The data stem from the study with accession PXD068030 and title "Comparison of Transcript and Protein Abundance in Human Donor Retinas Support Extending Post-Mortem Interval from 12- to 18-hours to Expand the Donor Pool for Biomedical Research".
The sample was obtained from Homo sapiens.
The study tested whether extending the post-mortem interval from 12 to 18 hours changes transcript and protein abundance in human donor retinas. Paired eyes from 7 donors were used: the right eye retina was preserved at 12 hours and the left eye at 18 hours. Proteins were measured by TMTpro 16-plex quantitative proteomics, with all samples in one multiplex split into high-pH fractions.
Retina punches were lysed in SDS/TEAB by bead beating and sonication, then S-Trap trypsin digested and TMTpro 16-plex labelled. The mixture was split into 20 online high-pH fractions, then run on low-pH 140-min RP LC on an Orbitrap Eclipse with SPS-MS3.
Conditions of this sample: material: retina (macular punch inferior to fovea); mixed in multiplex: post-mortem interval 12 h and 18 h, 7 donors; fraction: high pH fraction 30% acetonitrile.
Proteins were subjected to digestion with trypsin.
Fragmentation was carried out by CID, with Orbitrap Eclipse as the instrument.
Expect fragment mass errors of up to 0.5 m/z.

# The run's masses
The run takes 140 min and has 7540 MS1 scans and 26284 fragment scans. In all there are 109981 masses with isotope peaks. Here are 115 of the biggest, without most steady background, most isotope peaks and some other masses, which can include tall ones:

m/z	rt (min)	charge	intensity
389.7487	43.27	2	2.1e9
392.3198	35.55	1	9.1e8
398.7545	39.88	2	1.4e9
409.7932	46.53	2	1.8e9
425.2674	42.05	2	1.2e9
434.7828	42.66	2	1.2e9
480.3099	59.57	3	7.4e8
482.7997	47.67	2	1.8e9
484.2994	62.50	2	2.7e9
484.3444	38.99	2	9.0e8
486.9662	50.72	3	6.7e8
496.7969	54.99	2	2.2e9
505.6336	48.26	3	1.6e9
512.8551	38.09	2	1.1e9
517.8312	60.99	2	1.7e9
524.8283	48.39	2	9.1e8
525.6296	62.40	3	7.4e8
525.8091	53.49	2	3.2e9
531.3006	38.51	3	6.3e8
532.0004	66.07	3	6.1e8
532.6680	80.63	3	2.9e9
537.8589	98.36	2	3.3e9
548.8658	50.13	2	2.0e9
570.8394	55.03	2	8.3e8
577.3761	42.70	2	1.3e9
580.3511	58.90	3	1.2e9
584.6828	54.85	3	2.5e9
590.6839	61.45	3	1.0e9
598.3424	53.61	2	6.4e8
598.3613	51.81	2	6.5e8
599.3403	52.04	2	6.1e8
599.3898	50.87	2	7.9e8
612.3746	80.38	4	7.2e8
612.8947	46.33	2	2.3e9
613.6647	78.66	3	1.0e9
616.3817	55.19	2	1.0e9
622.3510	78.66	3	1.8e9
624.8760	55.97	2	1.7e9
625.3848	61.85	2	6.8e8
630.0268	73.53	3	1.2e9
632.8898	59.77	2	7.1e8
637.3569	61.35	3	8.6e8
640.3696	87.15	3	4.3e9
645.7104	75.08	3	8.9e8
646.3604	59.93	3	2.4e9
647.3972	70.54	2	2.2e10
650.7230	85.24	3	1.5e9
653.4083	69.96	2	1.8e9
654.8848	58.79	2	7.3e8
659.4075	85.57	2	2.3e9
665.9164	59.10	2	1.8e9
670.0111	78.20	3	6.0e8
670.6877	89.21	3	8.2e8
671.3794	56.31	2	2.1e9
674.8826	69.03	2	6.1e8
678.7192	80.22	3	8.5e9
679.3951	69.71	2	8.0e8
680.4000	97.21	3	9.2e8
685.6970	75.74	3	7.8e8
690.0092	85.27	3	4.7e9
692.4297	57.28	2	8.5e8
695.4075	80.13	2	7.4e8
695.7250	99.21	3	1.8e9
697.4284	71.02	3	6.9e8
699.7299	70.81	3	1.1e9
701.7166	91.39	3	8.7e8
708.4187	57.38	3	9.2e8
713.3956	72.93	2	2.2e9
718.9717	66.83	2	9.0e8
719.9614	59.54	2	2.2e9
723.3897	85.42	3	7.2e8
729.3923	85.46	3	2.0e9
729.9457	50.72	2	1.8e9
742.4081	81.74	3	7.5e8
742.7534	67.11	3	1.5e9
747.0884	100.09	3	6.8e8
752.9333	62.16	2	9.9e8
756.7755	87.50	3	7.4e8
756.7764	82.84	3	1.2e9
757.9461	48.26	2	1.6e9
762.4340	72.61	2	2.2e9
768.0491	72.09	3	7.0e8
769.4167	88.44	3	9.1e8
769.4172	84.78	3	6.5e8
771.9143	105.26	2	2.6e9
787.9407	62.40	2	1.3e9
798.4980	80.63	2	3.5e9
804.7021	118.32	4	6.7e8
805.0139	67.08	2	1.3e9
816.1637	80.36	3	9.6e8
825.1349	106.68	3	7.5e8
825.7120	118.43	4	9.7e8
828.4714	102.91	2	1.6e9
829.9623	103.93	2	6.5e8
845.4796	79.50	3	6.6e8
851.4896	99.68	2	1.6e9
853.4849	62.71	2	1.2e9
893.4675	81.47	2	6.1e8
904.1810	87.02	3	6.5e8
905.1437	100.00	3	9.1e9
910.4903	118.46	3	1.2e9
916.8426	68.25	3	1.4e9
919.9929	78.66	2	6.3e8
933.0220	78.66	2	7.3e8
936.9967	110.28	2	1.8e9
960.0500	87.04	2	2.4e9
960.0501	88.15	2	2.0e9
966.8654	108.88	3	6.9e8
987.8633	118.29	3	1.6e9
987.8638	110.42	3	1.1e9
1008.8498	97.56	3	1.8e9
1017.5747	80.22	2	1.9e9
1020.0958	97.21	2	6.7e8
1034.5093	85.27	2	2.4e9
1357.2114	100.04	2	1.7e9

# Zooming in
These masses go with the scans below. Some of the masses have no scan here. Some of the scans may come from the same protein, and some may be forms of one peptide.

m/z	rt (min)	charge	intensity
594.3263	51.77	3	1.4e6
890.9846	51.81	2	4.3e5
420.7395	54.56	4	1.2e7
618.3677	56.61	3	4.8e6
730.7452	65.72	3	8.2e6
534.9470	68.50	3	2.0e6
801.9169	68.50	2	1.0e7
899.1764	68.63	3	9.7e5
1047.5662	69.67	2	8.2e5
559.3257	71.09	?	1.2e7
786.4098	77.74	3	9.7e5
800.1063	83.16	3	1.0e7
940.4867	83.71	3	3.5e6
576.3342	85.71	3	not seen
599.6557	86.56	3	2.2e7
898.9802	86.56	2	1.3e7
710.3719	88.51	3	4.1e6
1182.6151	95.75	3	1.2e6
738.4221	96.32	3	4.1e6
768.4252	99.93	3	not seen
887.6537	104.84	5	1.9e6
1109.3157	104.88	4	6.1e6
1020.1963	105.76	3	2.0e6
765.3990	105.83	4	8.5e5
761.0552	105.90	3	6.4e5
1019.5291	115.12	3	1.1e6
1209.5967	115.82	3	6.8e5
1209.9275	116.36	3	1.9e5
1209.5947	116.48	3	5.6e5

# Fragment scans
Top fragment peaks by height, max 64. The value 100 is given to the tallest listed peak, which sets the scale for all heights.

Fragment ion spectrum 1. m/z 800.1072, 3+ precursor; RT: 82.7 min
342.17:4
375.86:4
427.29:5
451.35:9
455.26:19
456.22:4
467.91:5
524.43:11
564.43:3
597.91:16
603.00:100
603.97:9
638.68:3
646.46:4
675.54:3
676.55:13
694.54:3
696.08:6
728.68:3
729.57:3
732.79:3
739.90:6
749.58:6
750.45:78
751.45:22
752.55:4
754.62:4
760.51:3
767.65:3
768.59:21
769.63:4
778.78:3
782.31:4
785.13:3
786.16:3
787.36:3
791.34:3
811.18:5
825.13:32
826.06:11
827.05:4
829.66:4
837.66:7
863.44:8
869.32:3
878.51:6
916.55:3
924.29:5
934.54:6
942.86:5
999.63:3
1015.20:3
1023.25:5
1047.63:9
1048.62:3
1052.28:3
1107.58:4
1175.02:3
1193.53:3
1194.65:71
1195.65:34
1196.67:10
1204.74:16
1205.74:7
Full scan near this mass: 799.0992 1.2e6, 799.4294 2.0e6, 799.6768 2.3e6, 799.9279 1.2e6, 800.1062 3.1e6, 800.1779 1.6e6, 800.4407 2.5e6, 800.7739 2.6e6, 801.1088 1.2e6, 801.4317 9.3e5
Peak annotations:
451.35  y1 +K(tmtpro)
750.45  y4 +PDS
863.44  y5 +I
1107.58  y7 +PF
1204.74  y8 +P
603.00  y8²⁺
676.55  y9²⁺ +M(ox)
675.54  b3 +(tmtpro)-QLE
934.54  b6 +AGM
1047.63  b7 +L
524.43  b7²⁺
1194.65  b8 +M(ox)
597.91  b8²⁺
646.46  b9²⁺ +P
768.59  b11²⁺ +PF
825.13  b12²⁺ +I
916.55  b6-H2O
751.45  y4 isotope
1048.62  b7 isotope
1195.65  b8 isotope
1205.74  y8 isotope
Proposed peptide: (tmtpro)-QLEAGMLM(ox)PPFIPDSK(tmtpro)
Assignment confidence: 99%
From: Rhodopsin kinase GRK1 (GRK1, Q15835)

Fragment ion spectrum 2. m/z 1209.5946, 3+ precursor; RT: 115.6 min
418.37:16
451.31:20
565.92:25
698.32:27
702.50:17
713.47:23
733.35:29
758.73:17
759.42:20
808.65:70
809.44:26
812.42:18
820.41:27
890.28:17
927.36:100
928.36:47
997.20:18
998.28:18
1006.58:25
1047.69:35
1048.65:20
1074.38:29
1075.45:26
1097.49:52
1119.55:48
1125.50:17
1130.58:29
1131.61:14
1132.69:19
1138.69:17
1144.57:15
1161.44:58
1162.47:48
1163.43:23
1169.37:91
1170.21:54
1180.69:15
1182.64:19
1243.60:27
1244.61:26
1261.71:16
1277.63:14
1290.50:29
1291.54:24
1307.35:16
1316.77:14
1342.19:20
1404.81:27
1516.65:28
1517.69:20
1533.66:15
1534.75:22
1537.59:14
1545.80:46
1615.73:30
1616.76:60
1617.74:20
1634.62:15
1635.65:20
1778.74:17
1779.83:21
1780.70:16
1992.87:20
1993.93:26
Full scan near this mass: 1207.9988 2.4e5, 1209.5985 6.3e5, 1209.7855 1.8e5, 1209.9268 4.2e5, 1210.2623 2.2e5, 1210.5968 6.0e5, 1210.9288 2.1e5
Peak annotations:
451.31  y1 +K(tmtpro)
698.32  y3 +C(cam)S
812.42  y4 +N
927.36  y5 +N(deam)
1074.38  y6 +F
1161.44  y7 +S
1290.50  y8 +E
1533.66  y10 +NE
1634.62  y11 +T
1006.58  y14²⁺ +YDV
733.35  b3 +(tmtpro)-LWE
820.41  b4 +S
1130.58  b7 +PNV
565.92  b7²⁺
1243.60  b8 +L
702.50  b9²⁺ +C(cam)
1516.65  b10 +L
1615.73  b11 +V
808.65  b11²⁺
1778.74  b12 +Y
890.28  b12²⁺
1992.87  b14 +DV
997.20  b14²⁺
1047.69  b15²⁺ +T
1169.37  b17²⁺ +NE
928.36  y5 isotope
1131.61  b7 isotope
1162.47  y7 isotope
1244.61  b8 isotope
1291.54  y8 isotope
1517.69  b10 isotope
1779.83  b12 isotope
1993.93  b14 isotope
Proposed peptide: (tmtpro)-LWESPNVLC(cam)LVYDVTNEESFN(deam)NC(cam)SK(tmtpro)
Assignment confidence: 85%
Alternative assignments: (tmtpro)-LWESPNVLC(cam)LVYDVTNEESFNN(deam)C(cam)SK(tmtpro) (10%)
These differ only in where the modification sits.
From: Intraflagellar transport protein 27 homolog (IFT27, Q9BW83)

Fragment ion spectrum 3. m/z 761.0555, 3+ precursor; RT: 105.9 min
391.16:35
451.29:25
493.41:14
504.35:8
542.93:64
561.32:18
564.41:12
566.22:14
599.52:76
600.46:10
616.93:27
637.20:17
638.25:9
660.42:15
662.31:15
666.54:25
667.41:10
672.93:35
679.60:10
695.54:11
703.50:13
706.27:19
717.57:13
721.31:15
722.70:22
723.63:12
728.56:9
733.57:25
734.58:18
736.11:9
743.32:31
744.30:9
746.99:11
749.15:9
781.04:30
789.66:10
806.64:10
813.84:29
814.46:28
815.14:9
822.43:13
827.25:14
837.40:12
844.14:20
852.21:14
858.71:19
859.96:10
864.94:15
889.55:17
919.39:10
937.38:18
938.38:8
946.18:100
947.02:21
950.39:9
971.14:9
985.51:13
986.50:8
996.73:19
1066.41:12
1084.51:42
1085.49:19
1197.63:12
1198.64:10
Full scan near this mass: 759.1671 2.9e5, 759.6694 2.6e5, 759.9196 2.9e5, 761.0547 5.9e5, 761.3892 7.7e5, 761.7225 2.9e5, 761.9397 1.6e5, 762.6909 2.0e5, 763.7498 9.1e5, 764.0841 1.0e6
Peak annotations:
391.16  y3 +TDR
504.35  y4 +I
561.32  y5 +G
721.31  y6 +C(cam)
822.43  y7 +T
937.38  y8 +D
542.93  y9²⁺ +F
985.51  b6
672.93  b9²⁺ +VLF
781.04  b11²⁺ +DT
889.55  b13²⁺ +C(cam)G
946.18  b14²⁺ +I
996.73  b15²⁺ +T
599.52  b8²⁺ or y10²⁺
1084.51  y9 or b7
1197.63  b8 or y10
938.38  y8 isotope
986.50  b6 isotope
Proposed peptide: (tmtpro)-LGFYAEVLFDTC(cam)GITDR
Assignment confidence: 99%
From: Contactin-associated protein 1 (CNTNAP1, P78357)

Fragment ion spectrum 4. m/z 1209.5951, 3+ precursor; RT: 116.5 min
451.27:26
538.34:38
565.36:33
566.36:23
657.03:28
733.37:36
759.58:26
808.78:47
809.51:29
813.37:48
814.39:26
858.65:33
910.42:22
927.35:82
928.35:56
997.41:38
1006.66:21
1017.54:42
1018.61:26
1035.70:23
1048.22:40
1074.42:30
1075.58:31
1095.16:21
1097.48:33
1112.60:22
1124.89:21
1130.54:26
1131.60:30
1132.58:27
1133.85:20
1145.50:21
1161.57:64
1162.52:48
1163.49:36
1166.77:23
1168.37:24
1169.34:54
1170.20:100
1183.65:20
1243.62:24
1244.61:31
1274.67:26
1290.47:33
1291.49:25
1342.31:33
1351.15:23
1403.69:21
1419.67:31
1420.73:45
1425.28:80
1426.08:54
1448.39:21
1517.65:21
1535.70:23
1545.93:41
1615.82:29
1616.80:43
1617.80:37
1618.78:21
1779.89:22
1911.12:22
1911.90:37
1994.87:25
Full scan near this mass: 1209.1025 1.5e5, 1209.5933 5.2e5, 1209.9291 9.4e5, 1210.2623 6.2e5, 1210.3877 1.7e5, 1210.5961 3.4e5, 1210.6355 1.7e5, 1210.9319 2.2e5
Same precursor as scan 2. A modification may sit on another residue here, which would move the fragments between the two sites. Shared peaks include that scan's b11, b17²⁺, y1, y5, y6, y7, y8 and y14²⁺.
Peak annotations:
451.27  y1 +K(tmtpro)
538.34  y2 +S
813.37  y4 +N(deam)C(cam)
927.35  y5 +N
1074.42  y6 +F
1161.57  y7 +S
1290.47  y8 +E
1419.67  y9 +E
1006.66  y14²⁺
733.37  b3 +(tmtpro)-LWE
1130.54  b7
1243.62  b8 +L
1403.69  b9 +C(cam)
1615.82  b11 +LV
1169.34  b17²⁺
1351.15  b20²⁺ +ESF
910.42  y5-NH3
1994.87  y14-NH3
1183.65  y17-H2O²⁺
997.41  b14²⁺ or y14-H2O²⁺
1112.60  y16²⁺ or b7-H2O
814.39  y4 isotope
928.35  y5 isotope
1162.52  y7 isotope
1291.49  y8 isotope
Proposed peptide: (tmtpro)-LWESPNVLC(cam)LVYDVTNEESFNN(deam)C(cam)SK(tmtpro)
Assignment confidence: 90%
Alternative assignments: (tmtpro)-LWESPNVLC(cam)LVYDVTNEESFN(deam)NC(cam)SK(tmtpro) (10%)
These differ only in where the modification sits.
From: Intraflagellar transport protein 27 homolog (IFT27, Q9BW83)

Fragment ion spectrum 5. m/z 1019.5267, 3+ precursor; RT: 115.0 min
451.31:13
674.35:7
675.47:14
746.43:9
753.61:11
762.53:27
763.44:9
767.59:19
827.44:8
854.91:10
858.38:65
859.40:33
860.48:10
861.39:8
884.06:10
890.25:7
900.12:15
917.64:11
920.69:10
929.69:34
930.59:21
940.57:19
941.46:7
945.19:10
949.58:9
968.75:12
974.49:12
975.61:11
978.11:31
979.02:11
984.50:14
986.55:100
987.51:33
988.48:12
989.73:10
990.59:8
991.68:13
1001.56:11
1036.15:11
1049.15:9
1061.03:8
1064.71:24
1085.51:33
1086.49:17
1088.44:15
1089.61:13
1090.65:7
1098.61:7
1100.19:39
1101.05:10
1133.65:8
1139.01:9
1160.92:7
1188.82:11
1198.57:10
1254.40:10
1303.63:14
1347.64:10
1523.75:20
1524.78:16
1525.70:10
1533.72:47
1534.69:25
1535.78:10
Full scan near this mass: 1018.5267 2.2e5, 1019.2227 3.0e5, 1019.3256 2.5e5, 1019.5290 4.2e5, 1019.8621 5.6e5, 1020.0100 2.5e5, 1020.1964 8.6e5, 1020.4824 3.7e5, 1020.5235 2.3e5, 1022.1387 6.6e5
Peak annotations:
451.31  y3 +FER
858.38  y6 +PYF
1085.51  y9 +VGA
1198.57  y10 +I
1523.75  y13 +PDL
762.53  y13²⁺
884.06  y15²⁺ +GW
1098.61  y19²⁺
675.47  b4
746.43  b5 +A
974.49  b7 +DL
1088.44  b8 +N
1347.64  b11 +SDG
674.35  b11²⁺
1533.72  b12 +W
767.59  b12²⁺
1036.15  b17²⁺
1064.71  b18²⁺ +G
1100.19  b19²⁺ +A
1303.63  b22²⁺ +PYF
929.69  y7 or b15²⁺
986.55  y8 or b16²⁺
859.40  y6 isotope
1086.49  y9 isotope
1524.78  y13 isotope
1534.69  b12 isotope
Proposed peptide: (tmtpro)-SLAVADLNSDGWPDLIVGAPYFFER
Assignment confidence: 99%
From: Integrin alpha-7 (ITGA7, Q13683)

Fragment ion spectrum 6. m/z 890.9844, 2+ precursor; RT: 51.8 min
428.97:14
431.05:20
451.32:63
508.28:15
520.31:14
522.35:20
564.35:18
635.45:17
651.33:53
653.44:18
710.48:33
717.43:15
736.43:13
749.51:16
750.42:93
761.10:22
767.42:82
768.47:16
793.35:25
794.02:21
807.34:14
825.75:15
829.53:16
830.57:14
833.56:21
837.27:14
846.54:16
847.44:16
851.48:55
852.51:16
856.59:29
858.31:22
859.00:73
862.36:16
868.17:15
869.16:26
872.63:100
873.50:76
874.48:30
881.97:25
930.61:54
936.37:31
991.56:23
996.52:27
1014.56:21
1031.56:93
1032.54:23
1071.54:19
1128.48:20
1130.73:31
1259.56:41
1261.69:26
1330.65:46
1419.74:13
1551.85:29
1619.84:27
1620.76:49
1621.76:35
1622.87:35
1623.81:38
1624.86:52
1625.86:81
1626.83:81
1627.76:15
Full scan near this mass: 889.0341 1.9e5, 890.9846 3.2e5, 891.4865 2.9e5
Peak annotations:
451.32  y1 +K(tmtpro)
522.35  y2 +A
653.44  y3 +M
767.42  y5 +GG
930.61  y6 +Y
1031.56  y7 +T
1130.73  y8 +V
1261.69  y9 +M
1419.74  y11 +GT
520.31  b3 +(tmtpro)-GGT
651.33  b4 +M
750.42  b5 +V
851.48  b6 +T
1014.56  b7 +Y
1071.54  b8 +G
1128.48  b9 +G
1259.56  b10 +M
1330.65  b11 +A
635.45  y3-H2O
749.51  y5-H2O
996.52  b7-H2O
710.48  y4 or y11²⁺
881.97  precursor-H2O²⁺
768.47  y5 isotope
852.51  b6 isotope
1032.54  y7 isotope
Proposed peptide: (tmtpro)-GGTMVTYGGMAK(tmtpro)
Assignment confidence: 99%
From: Enoyl-[acyl-carrier-protein] reductase, mitochondrial (MECR, Q9BV79)

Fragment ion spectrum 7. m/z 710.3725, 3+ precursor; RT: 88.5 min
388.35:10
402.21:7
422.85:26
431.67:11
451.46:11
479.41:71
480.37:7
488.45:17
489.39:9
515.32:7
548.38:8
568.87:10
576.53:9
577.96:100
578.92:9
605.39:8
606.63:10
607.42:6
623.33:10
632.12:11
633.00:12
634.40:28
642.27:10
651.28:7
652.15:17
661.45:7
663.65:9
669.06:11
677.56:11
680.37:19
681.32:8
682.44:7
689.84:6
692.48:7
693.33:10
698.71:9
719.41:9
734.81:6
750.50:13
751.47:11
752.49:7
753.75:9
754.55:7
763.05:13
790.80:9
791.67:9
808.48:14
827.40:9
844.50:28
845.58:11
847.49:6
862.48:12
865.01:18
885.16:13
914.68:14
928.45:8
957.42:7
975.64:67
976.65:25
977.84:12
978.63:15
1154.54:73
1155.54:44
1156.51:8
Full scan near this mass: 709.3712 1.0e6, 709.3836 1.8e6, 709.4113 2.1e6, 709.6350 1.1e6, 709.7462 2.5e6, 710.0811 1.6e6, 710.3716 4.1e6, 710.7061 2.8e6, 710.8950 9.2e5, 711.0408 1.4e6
Peak annotations:
623.33  y4
680.37  y5 +G
827.40  y6 +F
928.45  y7 +T
1154.54  y9 +PE
577.96  y9²⁺
634.40  y10²⁺ +L
862.48  b6
975.64  b7 +L
652.15  b10²⁺ +PET
885.16  b14²⁺
605.39  y4-H2O
847.49  y15-H2O²⁺
844.50  b6-H2O
681.32  y5 isotope
845.58  b6-H2O isotope
976.65  b7 isotope
1155.54  y9 isotope
Proposed peptide: (tmtpro)-IATQGSLPETFGDFWR
Assignment confidence: 99%
From: Receptor-type tyrosine-protein phosphatase delta (PTPRD, P23468)

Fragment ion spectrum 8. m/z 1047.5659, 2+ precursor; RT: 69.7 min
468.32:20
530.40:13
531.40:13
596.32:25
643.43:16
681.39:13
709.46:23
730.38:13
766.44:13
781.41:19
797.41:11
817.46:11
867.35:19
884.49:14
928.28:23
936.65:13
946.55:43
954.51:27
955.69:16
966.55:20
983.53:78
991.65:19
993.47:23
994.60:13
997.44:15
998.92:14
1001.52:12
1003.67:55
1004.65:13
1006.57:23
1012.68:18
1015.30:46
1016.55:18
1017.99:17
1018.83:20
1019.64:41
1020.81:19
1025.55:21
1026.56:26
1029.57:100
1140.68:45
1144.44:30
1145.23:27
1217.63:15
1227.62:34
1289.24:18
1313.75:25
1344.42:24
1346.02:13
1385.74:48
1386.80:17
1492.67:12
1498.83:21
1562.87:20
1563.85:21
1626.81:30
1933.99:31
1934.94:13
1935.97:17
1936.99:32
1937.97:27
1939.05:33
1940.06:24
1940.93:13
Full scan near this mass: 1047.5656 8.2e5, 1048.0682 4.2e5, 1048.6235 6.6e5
Peak annotations:
781.41  y6
1140.68  y9 +PYV
1227.62  y10 +S
1385.74  y12 +GT
1498.83  y13 +L
1626.81  y14 +Q
468.32  b1 +(tmtpro)-Y
596.32  b2 +Q
709.46  b3 +L
766.44  b4 +G
867.35  b5 +T
954.51  b6 +S
1313.75  b9 +PYV
1025.55  y8-H2O
1026.56  y8-NH3
936.65  b6-H2O
681.39  a3
955.69  b6 isotope
1386.80  y12 isotope
Proposed peptide: (tmtpro)-YQLGTSPYVYQLTTR
Assignment confidence: 99%
From: Contactin-associated protein 1 (CNTNAP1, P78357)

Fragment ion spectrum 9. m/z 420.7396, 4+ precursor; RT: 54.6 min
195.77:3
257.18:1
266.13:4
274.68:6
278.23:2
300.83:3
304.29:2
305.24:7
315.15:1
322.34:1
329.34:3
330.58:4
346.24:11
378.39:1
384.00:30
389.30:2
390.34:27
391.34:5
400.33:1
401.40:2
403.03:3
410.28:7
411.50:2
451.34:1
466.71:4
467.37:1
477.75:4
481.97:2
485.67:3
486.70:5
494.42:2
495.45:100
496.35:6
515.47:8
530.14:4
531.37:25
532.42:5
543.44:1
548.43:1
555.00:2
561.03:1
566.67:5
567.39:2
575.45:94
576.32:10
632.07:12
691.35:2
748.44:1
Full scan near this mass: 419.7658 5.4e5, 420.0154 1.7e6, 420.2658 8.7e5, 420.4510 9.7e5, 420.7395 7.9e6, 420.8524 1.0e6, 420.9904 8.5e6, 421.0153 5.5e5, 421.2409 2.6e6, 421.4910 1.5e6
Peak annotations:
410.28  y6²⁺
466.71  y7²⁺ +L
495.45  y8²⁺ +G
575.45  y9²⁺ +C(cam)
384.00  y9³⁺
632.07  y10²⁺ +I
531.37  b2 +(tmtpro)-II
390.34  a1
532.42  b2 isotope
Proposed peptide: (tmtpro)-IIC(cam)GLEHLHQR
Assignment confidence: 95%
From: Rhodopsin kinase GRK1 (GRK1, Q15835)

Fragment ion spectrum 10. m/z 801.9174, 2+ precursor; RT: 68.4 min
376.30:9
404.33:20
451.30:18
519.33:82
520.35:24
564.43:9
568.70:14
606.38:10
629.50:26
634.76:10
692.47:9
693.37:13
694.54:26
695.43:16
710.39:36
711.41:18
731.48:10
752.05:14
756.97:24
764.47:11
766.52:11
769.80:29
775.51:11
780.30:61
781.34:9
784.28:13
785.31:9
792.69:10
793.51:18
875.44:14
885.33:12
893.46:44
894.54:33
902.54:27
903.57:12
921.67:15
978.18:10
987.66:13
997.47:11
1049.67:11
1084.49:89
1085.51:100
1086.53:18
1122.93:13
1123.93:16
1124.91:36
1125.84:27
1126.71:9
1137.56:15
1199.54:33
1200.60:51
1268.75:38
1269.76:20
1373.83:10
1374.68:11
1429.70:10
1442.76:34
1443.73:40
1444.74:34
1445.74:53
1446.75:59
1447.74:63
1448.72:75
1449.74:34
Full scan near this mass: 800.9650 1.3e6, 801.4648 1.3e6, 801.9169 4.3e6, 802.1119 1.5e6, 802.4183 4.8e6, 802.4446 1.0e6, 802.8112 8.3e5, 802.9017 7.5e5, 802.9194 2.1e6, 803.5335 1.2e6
Peak annotations:
710.39  y5
997.47  y7 +WT
1084.49  y8 +S
1199.54  y9 +D
404.33  b1 +(tmtpro)-V
519.33  b2 +D
606.38  b3 +S
893.46  b5 +WT
1137.56  b7 +PF
693.37  y5-NH3
875.44  b5-H2O
376.30  a1
764.47  a4
520.35  b2 isotope
711.41  y5 isotope
Proposed peptide: (tmtpro)-VDSWTPFYQR
Assignment confidence: 99%
From: Contactin-associated protein 1 (CNTNAP1, P78357)

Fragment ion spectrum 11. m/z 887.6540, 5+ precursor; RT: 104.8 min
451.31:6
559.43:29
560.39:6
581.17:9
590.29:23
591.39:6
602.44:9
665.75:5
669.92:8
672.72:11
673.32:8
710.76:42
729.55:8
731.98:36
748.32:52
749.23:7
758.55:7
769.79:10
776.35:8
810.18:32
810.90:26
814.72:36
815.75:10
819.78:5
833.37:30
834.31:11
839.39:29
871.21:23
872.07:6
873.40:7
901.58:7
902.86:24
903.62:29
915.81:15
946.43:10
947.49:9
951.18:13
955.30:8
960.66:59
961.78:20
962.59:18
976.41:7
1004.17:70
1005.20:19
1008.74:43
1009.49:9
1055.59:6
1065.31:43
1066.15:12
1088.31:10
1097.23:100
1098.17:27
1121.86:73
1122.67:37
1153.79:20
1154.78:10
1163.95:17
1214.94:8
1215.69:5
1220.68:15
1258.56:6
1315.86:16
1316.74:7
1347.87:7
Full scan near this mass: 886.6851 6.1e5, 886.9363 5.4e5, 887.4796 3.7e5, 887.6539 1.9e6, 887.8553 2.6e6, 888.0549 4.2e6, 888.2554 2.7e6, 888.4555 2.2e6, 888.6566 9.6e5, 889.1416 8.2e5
Peak annotations:
590.29  y5
776.35  y6 +W
833.37  y7 +G
946.43  y8 +L
960.66  y14²⁺
1004.17  y15²⁺ +S
1097.23  y16²⁺ +W
731.98  y16³⁺
1153.79  y17²⁺ +L
769.79  y17³⁺
1347.87  y20²⁺ +C(cam)DL
903.62  b5
559.43  b7²⁺ +DV
729.55  b10²⁺ +PDQ
814.72  b12²⁺ +GL
871.21  b13²⁺ +L
951.18  b14²⁺ +C(cam)
1008.74  b15²⁺ +D
1065.31  b16²⁺ +L
1121.86  b17²⁺ +L
1315.86  b20²⁺ +WSD
1163.95  b25³⁺
1220.68  b27³⁺ +LG
1214.94  b18²⁺ or b8
591.39  y5 isotope
834.31  y7 isotope
Proposed peptide: (tmtpro)-IMRPTDVPDQGLLC(cam)DLLWSDPDK(tmtpro)DVLGWGENDR
Assignment confidence: 99%
From: Serine/threonine-protein phosphatase PP1-gamma catalytic subunit (PPP1CC, P36873)

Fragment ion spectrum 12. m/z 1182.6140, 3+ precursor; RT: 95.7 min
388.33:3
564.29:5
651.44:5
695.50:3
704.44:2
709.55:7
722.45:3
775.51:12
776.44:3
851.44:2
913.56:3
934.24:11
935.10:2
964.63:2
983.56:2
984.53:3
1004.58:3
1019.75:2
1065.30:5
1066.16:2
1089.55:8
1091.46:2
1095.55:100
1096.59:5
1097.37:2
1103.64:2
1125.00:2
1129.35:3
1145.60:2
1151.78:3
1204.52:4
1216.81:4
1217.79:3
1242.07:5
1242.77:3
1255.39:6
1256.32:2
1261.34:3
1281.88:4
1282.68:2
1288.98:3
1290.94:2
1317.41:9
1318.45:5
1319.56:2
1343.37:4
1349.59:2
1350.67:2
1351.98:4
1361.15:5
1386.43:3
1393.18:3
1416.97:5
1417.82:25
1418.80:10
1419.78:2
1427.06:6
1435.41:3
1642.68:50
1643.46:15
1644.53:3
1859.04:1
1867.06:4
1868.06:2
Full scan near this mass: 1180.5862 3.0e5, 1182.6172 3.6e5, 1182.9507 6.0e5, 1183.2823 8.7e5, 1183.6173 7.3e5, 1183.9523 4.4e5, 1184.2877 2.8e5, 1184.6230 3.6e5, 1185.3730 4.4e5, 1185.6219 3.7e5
Peak annotations:
695.50  y3 +K(tmtpro)PF
913.56  y5 +SM
984.53  y6 +A
1065.30  y16²⁺
1386.43  y22²⁺
704.44  b4
775.51  b5 +A
1103.64  b8 +PAC(cam)
1417.82  b11 +SQV
1125.00  b18²⁺
1281.88  b21²⁺ +ALE
1317.41  b22²⁺ +A
1642.68  b25²⁺ +SMK(tmtpro)
1151.78  b19-H2O²⁺
1095.55  y7-H2O or b25³⁺
776.44  b5 isotope
1418.80  b11 isotope
Proposed peptide: (tmtpro)-GQLTAPAC(cam)SQVPLQDYQSALEASMK(tmtpro)PF
Assignment confidence: 90%
From: Enoyl-[acyl-carrier-protein] reductase, mitochondrial (MECR, Q9BV79)

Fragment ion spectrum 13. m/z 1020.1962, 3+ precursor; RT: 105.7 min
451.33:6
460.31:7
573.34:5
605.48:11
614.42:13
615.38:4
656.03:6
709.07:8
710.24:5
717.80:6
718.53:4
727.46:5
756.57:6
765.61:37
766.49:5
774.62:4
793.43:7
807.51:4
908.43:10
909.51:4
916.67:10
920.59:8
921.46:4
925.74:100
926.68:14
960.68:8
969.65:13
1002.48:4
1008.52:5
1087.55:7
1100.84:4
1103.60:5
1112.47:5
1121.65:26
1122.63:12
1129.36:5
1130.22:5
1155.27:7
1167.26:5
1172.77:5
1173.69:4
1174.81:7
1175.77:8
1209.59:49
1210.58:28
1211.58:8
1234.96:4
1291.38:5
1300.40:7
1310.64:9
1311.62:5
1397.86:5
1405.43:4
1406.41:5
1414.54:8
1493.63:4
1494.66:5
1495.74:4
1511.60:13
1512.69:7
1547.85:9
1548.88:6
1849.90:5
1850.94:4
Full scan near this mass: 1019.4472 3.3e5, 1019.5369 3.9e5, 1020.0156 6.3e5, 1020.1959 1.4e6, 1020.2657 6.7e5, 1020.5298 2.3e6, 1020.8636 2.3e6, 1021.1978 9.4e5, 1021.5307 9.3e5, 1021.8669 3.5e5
Peak annotations:
460.31  y4
573.34  y5 +I
793.43  y7 +GY
908.43  y8 +D
1112.47  y10 +GF
1209.59  y11 +P
605.48  y11²⁺
1310.64  y12 +T
656.03  y12²⁺
1511.60  y14 +SN
756.57  y14²⁺
969.65  y18²⁺
807.51  b4
920.59  b5 +I
1121.65  b7 +SN
1547.85  b11
1849.90  b14 +SNT
925.74  b14²⁺
1002.48  b16²⁺ +PG
1300.40  b21²⁺
1414.54  b23²⁺ +DL
1494.66  y14-NH3
1103.60  b7-H2O
765.61  b11-H2O²⁺
916.67  b14-H2O²⁺
909.51  y8 isotope
921.46  b5 isotope
1122.63  b7 isotope
1210.58  y11 isotope
1311.62  y12 isotope
1495.74  y14-NH3 isotope
1512.69  y14 isotope
1548.88  b11 isotope
1850.94  b14 isotope
Proposed peptide: (tmtpro)-FLLEISNPDTISNTPGFDGYIDLGR
Assignment confidence: 90%
From: Ras GTPase-activating protein nGAP (RASAL2, Q9UJF2)

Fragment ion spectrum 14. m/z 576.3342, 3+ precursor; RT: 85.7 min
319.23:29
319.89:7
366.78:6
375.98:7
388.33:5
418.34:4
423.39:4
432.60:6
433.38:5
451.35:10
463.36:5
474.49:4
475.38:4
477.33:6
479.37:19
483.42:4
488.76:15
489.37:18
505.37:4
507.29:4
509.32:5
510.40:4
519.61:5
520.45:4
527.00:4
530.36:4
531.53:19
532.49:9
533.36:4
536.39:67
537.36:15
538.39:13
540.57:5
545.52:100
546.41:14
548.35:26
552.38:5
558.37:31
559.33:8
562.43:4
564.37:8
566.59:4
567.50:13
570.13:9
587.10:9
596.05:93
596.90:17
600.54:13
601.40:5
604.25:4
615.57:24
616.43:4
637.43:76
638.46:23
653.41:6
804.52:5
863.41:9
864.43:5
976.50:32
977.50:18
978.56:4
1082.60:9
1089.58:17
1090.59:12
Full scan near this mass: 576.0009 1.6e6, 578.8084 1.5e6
Peak annotations:
451.35  y1 +K(tmtpro)
637.43  y2 +W
489.37  y5²⁺ +LVQ
596.05  y7²⁺ +TI
536.39  b5
863.41  b8 +TIL
319.23  b6²⁺ or y2²⁺
545.52  b10²⁺ or y6²⁺
537.36  b5 isotope
638.46  y2 isotope
Proposed peptide: M(ox)LSSTTILVQWK(tmtpro)
Assignment confidence: 55%
From: Receptor-type tyrosine-protein phosphatase delta (PTPRD, P23468), if the peptide is right

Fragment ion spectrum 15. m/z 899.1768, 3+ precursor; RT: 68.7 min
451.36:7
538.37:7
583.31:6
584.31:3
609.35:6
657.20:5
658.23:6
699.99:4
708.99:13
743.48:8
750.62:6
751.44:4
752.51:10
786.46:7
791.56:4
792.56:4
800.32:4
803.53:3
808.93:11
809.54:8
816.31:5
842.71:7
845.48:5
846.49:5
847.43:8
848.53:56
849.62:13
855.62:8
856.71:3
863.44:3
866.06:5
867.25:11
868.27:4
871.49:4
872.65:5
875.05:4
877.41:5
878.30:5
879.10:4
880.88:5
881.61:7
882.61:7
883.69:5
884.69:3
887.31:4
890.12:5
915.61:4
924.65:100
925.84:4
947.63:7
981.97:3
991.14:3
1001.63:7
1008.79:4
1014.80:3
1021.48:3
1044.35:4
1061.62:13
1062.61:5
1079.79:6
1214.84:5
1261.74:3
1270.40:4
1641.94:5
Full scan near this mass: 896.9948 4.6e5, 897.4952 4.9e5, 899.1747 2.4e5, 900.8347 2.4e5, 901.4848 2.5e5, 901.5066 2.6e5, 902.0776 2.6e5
Peak annotations:
451.36  y1 +K(tmtpro)
538.37  y2 +S
609.35  y3 +A
848.53  y6 +PAA
947.63  y7 +V
1061.62  y8 +N
1261.74  y10 +SI
1001.63  b8
875.05  b16²⁺
924.65  b17²⁺ +V
1079.79  b21²⁺
743.48  b5-NH3
708.99  b13-H2O²⁺
752.51  b14-H2O²⁺
808.93  b15-H2O²⁺
803.53  a6
849.62  y6 isotope
1062.61  y8 isotope
Proposed peptide: (tmtpro)-AELAAAAVGSSTTSINVPAAASK(tmtpro)
Assignment confidence: 90%
From: Gamma-tubulin complex component 2 (TUBGCP2, Q9BSJ2)

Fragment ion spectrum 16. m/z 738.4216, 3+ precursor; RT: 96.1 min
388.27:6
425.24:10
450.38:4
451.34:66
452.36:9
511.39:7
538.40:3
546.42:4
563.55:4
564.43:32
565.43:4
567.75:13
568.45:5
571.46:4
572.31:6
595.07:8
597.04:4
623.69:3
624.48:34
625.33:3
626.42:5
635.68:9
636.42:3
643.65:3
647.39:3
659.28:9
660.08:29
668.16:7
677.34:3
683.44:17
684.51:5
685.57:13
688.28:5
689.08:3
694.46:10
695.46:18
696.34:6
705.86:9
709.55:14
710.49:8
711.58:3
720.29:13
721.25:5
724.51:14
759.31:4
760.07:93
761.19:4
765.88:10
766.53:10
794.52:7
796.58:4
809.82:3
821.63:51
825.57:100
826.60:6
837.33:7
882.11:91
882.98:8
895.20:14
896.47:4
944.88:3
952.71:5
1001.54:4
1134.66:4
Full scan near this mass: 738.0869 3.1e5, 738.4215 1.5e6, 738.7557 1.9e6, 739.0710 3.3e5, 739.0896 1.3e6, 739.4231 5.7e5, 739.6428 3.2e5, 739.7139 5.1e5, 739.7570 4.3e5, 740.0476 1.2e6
Peak annotations:
451.34  y1 +K(tmtpro)
564.43  y2 +L
695.46  y3 +M
766.53  y4 +A
597.04  y8²⁺
796.58  y12²⁺
821.63  b5
511.39  b7²⁺ +EA
1134.66  b8 +L
567.75  b8²⁺
624.48  b9²⁺ +L
660.08  b10²⁺ +A
724.51  b11²⁺ +E
760.07  b12²⁺ +A
825.57  b13²⁺ +M
882.11  b14²⁺ +L
546.42  y2-H2O
452.36  y1 isotope
565.43  y2 isotope
696.34  y3 isotope
Proposed peptide: (tmtpro)-GYPQAEALLAEAMLK(tmtpro)
Assignment confidence: 99%
From: Endophilin-A1 (SH3GL2, Q99962)

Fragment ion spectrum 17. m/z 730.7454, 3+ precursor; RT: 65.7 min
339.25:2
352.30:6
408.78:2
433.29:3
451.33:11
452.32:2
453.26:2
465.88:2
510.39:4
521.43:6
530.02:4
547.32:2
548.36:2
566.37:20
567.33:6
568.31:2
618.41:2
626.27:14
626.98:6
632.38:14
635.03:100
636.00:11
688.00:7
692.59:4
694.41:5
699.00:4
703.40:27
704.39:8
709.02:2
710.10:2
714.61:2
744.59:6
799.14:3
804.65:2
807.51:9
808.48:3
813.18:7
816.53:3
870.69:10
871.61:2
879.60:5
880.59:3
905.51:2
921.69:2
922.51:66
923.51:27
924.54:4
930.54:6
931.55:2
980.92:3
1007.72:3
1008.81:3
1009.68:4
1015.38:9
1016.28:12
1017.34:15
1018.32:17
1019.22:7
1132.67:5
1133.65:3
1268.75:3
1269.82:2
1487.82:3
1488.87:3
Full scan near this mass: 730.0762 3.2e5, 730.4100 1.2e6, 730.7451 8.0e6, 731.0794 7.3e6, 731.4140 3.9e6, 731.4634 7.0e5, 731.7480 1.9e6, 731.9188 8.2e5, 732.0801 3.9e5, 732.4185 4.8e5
Peak annotations:
451.33  y1 +K(tmtpro)
566.37  y2 +D
703.40  y3 +H
352.30  y3²⁺
816.53  y4 +L
408.78  y4²⁺
930.54  y5 +N
465.88  y5²⁺
530.02  y6²⁺ +Q
1268.75  y8 +PL
635.03  y8²⁺
692.59  y9²⁺ +D
879.60  y12²⁺ +NFI
547.32  b2 +(tmtpro)-QN
694.41  b3 +F
807.51  b4 +I
922.51  b5 +D
510.39  b6²⁺ +P
1132.67  b7 +L
688.00  b9²⁺ +QN
1487.82  b10 +L
744.59  b10²⁺
813.18  b11²⁺ +H
905.51  b5-NH3
626.27  y8-NH3²⁺ or y8-H2O²⁺
870.69  b12²⁺ or y12-H2O²⁺
452.32  y1 isotope
567.33  y2 isotope
704.39  y3 isotope
808.48  b4 isotope
923.51  b5 isotope
931.55  y5 isotope
1133.65  b7 isotope
1269.82  y8 isotope
1488.87  b10 isotope
Proposed peptide: (tmtpro)-QNFIDPLQNLHDK(tmtpro)
Assignment confidence: 99%
From: Endophilin-A1 (SH3GL2, Q99962)

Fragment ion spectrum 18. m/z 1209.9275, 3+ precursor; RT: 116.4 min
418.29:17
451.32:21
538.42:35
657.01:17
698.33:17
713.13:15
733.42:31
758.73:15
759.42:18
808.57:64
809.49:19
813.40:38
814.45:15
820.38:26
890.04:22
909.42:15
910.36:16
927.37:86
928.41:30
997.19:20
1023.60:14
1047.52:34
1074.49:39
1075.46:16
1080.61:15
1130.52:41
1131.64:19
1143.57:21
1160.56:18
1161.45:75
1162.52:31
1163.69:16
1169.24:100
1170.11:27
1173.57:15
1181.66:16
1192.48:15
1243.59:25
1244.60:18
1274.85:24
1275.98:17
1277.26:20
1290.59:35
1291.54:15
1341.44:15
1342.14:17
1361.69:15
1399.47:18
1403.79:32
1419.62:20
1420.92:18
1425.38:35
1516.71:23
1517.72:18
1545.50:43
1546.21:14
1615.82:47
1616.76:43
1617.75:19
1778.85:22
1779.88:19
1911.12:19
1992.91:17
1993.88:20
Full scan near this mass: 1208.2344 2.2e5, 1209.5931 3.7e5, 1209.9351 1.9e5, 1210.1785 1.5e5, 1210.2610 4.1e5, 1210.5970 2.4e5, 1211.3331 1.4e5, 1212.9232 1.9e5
Peak annotations:
451.32  y1 +K(tmtpro)
538.42  y2 +S
698.33  y3 +C(cam)
813.40  y4 +N(deam)
927.37  y5 +N
1074.49  y6 +F
1161.45  y7 +S
1290.59  y8 +E
1419.62  y9 +E
1192.48  y17²⁺
418.29  b1 +(tmtpro)-L
733.42  b3 +WE
820.38  b4 +S
1130.52  b7 +PNV
1243.59  b8 +L
1516.71  b10 +C(cam)L
1615.82  b11 +V
808.57  b11²⁺
1778.85  b12 +Y
890.04  b12²⁺
1992.91  b14 +DV
997.19  b14²⁺
1047.52  b15²⁺ +T
1169.24  b17²⁺ +NE
1277.26  b19²⁺ +ES
1545.50  b23²⁺
909.42  y5-H2O
910.36  y5-NH3
1143.57  y7-H2O
1403.79  b9 or y21²⁺
814.45  y4 isotope
928.41  y5 isotope
1075.46  y6 isotope
1131.64  b7 isotope
1162.52  y7 isotope
1244.60  b8 isotope
1291.54  y8 isotope
1517.72  b10 isotope
1616.76  b11 isotope
1779.88  b12 isotope
1993.88  b14 isotope
Proposed peptide: (tmtpro)-LWESPNVLC(cam)LVYDVTNEESFNN(deam)C(cam)SK(tmtpro) as its M+1 isotope
Assignment confidence: 80%
Alternative assignments: (tmtpro)-LWESPNVLC(cam)LVYDVTNEESFN(deam)NC(cam)SK(tmtpro) as its M+1 isotope (10%)
From: Intraflagellar transport protein 27 homolog (IFT27, Q9BW83)

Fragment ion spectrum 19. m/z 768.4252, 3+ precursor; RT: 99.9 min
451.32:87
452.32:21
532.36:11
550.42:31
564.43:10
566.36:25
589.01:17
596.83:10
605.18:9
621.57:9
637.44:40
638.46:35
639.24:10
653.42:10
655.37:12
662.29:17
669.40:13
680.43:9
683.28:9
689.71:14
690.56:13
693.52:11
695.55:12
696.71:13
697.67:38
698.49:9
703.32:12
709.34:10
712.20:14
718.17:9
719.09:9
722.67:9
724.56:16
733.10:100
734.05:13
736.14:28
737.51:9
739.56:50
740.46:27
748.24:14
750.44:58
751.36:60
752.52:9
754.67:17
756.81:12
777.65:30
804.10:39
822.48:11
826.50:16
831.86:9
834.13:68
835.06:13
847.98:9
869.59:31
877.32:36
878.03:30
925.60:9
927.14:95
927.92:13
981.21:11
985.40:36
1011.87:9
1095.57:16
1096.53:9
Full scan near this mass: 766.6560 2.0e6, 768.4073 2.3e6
Peak annotations:
451.32  y1 +K(tmtpro)
550.42  y2 +V
697.67  y3 +F
826.50  y4 +E
925.60  y5 +V
605.18  y7²⁺ +PW
703.32  b4
1095.57  b7 +DYN
596.83  b8²⁺ +P
739.56  b10²⁺ +WV
804.10  b11²⁺ +E
877.32  b12²⁺ +F
927.14  b13²⁺ +V
532.36  y2-H2O
452.32  y1 isotope
698.49  y3 isotope
1096.53  b7 isotope
Proposed peptide: (tmtpro)-LDGIDYNPWVEFVK(tmtpro)
Assignment confidence: 99%
From: Kynurenine--oxoglutarate transaminase 1 (KYAT1, Q16773)

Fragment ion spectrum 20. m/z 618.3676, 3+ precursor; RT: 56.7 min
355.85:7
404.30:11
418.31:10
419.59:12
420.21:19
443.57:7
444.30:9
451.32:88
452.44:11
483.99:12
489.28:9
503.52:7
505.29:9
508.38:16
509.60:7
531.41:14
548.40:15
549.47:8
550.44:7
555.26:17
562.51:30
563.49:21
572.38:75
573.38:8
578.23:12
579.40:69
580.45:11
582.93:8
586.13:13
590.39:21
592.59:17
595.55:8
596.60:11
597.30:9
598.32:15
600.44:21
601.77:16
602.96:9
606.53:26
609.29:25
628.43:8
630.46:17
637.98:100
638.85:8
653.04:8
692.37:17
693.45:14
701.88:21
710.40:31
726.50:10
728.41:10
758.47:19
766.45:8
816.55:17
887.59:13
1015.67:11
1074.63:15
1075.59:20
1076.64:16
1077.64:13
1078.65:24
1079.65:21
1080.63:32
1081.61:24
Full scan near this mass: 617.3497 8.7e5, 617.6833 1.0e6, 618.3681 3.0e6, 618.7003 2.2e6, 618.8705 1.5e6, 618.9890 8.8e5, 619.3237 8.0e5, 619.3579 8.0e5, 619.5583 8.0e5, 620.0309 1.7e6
Peak annotations:
451.32  y1 +K(tmtpro)
579.40  y2 +Q
710.40  y3 +M
355.85  y3²⁺
483.99  y5²⁺ +QQ
548.40  y6²⁺ +E
418.31  b1 +(tmtpro)-L
531.41  b2 +L
630.46  b3 +V
758.47  b4 +Q
887.59  b5 +E
444.30  b5²⁺
1015.67  b6 +Q
508.38  b6²⁺
572.38  b7²⁺ +Q
637.98  b8²⁺ +M
701.88  b9²⁺ +Q
692.37  y3-H2O
653.04  y8-H2O²⁺
503.52  a2
452.44  y1 isotope
580.45  y2 isotope
Proposed peptide: (tmtpro)-LLVQEQQMQK(tmtpro)
Assignment confidence: 99%
From: Ras GTPase-activating protein nGAP (RASAL2, Q9UJF2)

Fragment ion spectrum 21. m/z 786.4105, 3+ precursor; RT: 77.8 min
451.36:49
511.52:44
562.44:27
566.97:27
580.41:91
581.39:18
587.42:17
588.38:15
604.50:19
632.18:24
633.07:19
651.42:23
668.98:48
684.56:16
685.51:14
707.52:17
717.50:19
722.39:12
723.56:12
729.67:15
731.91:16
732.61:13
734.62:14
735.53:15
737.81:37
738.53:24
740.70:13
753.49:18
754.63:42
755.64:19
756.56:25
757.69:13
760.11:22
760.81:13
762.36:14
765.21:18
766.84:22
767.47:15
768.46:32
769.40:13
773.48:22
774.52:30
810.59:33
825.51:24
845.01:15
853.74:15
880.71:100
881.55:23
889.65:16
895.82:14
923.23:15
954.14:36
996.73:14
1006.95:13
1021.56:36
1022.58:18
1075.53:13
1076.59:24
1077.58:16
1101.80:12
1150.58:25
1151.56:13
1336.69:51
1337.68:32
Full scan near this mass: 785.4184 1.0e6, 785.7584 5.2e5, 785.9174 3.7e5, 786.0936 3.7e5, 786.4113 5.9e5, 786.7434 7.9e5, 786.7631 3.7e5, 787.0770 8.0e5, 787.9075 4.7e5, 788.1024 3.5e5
Peak annotations:
451.36  y1 +K(tmtpro)
580.41  y2 +E
651.42  y3 +A
738.53  y4 +S
825.51  y5 +S
1021.56  y7 +PV
511.52  y7²⁺
604.50  y8²⁺ +W
1150.58  b7
1336.69  b8 +W
668.98  b8²⁺
717.50  b9²⁺ +P
766.84  b10²⁺ +V
810.59  b11²⁺ +S
954.14  b14²⁺ +SAE
566.97  b7-H2O²⁺
845.01  b12-H2O²⁺
880.71  b13-H2O²⁺
562.44  b2 or y2-H2O
889.65  b13²⁺ or y13-H2O²⁺
581.39  y2 isotope
1022.58  y7 isotope
1151.56  b7 isotope
1337.68  b8 isotope
Proposed peptide: (tmtpro)-QEPSMSWWPVSSAEK(tmtpro)
Assignment confidence: 99%
From: Integrin alpha-7 (ITGA7, Q13683)

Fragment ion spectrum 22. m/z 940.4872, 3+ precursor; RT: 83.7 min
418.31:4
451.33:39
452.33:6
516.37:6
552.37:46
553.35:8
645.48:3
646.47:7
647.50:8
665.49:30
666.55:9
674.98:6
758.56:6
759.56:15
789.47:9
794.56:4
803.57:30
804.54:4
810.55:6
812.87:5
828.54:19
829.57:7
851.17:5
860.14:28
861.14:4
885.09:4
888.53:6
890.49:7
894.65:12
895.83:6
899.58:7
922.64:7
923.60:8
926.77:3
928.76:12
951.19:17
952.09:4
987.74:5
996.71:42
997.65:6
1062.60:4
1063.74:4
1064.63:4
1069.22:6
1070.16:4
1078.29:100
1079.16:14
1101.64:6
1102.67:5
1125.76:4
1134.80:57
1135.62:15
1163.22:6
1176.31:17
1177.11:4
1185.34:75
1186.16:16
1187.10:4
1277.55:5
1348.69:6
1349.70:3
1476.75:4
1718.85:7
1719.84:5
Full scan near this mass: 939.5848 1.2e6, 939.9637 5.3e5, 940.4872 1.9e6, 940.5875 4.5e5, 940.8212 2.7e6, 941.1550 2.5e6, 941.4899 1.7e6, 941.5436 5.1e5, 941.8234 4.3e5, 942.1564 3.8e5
Peak annotations:
451.33  y1 +K(tmtpro)
552.37  y2 +T
665.49  y3 +L
828.54  y4 +Y
1101.64  y6 +C(cam)L
789.47  b4
890.49  b5 +T
1062.60  b7 +GD
1277.55  b9 +SQ
1348.69  b10 +A
674.98  b10²⁺
1476.75  b11 +Q
803.57  b12²⁺ +E
1718.85  b13 +L
860.14  b13²⁺
996.71  b15²⁺ +C(cam)L
1078.29  b16²⁺ +Y
1134.80  b17²⁺ +L
1185.34  b18²⁺ +T
647.50  y3-H2O
810.55  y4-H2O
923.60  y5-H2O
794.56  b12-H2O²⁺
1069.22  b16-H2O²⁺
1125.76  b17-H2O²⁺
1176.31  b18-H2O²⁺
452.33  y1 isotope
553.35  y2 isotope
666.55  y3 isotope
829.57  y4 isotope
1102.67  y6 isotope
1349.70  b10 isotope
1719.84  b13 isotope
Proposed peptide: (tmtpro)-SFSYTGDSQAQELC(cam)LYLTK(tmtpro)
Assignment confidence: 99%
From: Gamma-tubulin complex component 2 (TUBGCP2, Q9BSJ2)

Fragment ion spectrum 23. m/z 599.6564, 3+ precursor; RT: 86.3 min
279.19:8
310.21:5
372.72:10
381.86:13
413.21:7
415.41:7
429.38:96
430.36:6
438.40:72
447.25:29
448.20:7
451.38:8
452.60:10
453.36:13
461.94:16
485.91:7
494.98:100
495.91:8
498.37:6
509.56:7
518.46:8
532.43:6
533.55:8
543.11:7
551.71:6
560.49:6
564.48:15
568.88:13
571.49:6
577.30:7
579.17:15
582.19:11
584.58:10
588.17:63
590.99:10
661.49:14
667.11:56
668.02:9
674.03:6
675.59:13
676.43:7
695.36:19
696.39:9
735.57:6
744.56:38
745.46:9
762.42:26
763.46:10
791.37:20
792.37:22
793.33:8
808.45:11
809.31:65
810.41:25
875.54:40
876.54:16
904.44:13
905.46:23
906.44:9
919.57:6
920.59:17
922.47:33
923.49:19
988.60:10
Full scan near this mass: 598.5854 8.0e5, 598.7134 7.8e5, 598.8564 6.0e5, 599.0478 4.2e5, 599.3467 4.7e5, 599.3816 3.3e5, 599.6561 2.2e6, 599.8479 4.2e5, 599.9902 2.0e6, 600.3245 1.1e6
Peak annotations:
310.21  y2 +QY
447.25  y3 +H
695.36  y5 +TF
809.31  y6 +N
922.47  y7 +I
461.94  y7²⁺
518.46  y8²⁺ +I
568.88  y9²⁺ +T
532.43  b2 +(tmtpro)-NI
661.49  b3 +E
762.42  b4 +T
875.54  b5 +I
438.40  b5²⁺
988.60  b6 +I
494.98  b6²⁺
744.56  b10²⁺
808.45  b11²⁺ +Q
577.30  y4-NH3
791.37  y6-H2O
792.37  y6-NH3
904.44  y7-H2O
905.46  y7-NH3
485.91  b6-H2O²⁺
667.11  b9-H2O²⁺
735.57  b10-H2O²⁺
448.20  y3 isotope
696.39  y5 isotope
763.46  b4 isotope
793.33  y6-NH3 isotope
810.41  y6 isotope
876.54  b5 isotope
906.44  y7-NH3 isotope
923.49  y7 isotope
Proposed peptide: (tmtpro)-NIETIINTFHQY
Assignment confidence: 99%
From: Protein S100-A9 (S100A9, P06702)

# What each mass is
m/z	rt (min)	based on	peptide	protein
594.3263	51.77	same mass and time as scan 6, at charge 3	(tmtpro)-GGTMVTYGGMAK(tmtpro)	MECR
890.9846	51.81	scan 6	(tmtpro)-GGTMVTYGGMAK(tmtpro)	MECR
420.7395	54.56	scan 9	(tmtpro)-IIC(cam)GLEHLHQR	GRK1
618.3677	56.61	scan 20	(tmtpro)-LLVQEQQMQK(tmtpro)	RASAL2
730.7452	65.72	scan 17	(tmtpro)-QNFIDPLQNLHDK(tmtpro)	SH3GL2
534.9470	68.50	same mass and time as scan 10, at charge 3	(tmtpro)-VDSWTPFYQR	CNTNAP1
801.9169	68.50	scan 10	(tmtpro)-VDSWTPFYQR	CNTNAP1
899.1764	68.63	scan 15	(tmtpro)-AELAAAAVGSSTTSINVPAAASK(tmtpro)	TUBGCP2
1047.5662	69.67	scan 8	(tmtpro)-YQLGTSPYVYQLTTR	CNTNAP1
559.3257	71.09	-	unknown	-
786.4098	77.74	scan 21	(tmtpro)-QEPSMSWWPVSSAEK(tmtpro)	ITGA7
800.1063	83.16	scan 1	(tmtpro)-QLEAGMLM(ox)PPFIPDSK(tmtpro)	GRK1
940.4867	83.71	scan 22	(tmtpro)-SFSYTGDSQAQELC(cam)LYLTK(tmtpro)	TUBGCP2
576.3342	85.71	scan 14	M(ox)LSSTTILVQWK(tmtpro) (uncertain)	PTPRD, if the peptide is right
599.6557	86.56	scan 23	(tmtpro)-NIETIINTFHQY	S100A9
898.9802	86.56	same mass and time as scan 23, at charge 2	(tmtpro)-NIETIINTFHQY	S100A9
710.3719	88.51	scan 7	(tmtpro)-IATQGSLPETFGDFWR	PTPRD
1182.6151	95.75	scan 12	(tmtpro)-GQLTAPAC(cam)SQVPLQDYQSALEASMK(tmtpro)PF	MECR
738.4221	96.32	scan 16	(tmtpro)-GYPQAEALLAEAMLK(tmtpro)	SH3GL2
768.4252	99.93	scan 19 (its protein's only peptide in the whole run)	(tmtpro)-LDGIDYNPWVEFVK(tmtpro)	KYAT1 (rests on one peptide)
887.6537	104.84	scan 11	(tmtpro)-IMRPTDVPDQGLLC(cam)DLLWSDPDK(tmtpro)DVLGWGENDR	PPP1CC
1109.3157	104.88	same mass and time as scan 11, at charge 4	(tmtpro)-IMRPTDVPDQGLLC(cam)DLLWSDPDK(tmtpro)DVLGWGENDR	PPP1CC
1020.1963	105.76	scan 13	(tmtpro)-FLLEISNPDTISNTPGFDGYIDLGR	RASAL2
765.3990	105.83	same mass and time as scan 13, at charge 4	(tmtpro)-FLLEISNPDTISNTPGFDGYIDLGR	RASAL2
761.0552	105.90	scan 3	(tmtpro)-LGFYAEVLFDTC(cam)GITDR	CNTNAP1
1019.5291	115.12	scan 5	(tmtpro)-SLAVADLNSDGWPDLIVGAPYFFER	ITGA7
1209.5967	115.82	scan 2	(tmtpro)-LWESPNVLC(cam)LVYDVTNEESFN(deam)NC(cam)SK(tmtpro) (site uncertain)	IFT27
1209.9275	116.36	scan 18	(tmtpro)-LWESPNVLC(cam)LVYDVTNEESFNN(deam)C(cam)SK(tmtpro) as its M+1 isotope (uncertain)	IFT27
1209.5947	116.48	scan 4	(tmtpro)-LWESPNVLC(cam)LVYDVTNEESFNN(deam)C(cam)SK(tmtpro) (site uncertain)	IFT27

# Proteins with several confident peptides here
- Scans 1 and 9: 2 peptides of Rhodopsin kinase GRK1 (GRK1, Q15835). These scans cover residues 301-311 and 462-477 of its 563 residues.
- Scans 3, 8 and 10: 3 peptides of Contactin-associated protein 1 (CNTNAP1, P78357). These scans cover residues 108-117, 527-543 and 1122-1136 of its 1384 residues.
- Scans 5 and 21: 2 peptides of Integrin alpha-7 (ITGA7, Q13683). These scans cover residues 367-391 and 972-986 of its 1181 residues.
- Scans 6 and 12: 2 peptides of Enoyl-[acyl-carrier-protein] reductase, mitochondrial (MECR, Q9BV79). These scans cover residues 279-290 and 338-364 of its 373 residues.
- Scans 13 and 20: 2 peptides of Ras GTPase-activating protein nGAP (RASAL2, Q9UJF2). These scans cover residues 547-571 and 1014-1023 of its 1139 residues.
- Scans 15 and 22: 2 peptides of Gamma-tubulin complex component 2 (TUBGCP2, Q9BSJ2). These scans cover residues 106-128 and 363-381 of its 902 residues.
- Scans 16 and 17: 2 peptides of Endophilin-A1 (SH3GL2, Q99962). These scans cover residues 85-99 and 137-149 of its 352 residues.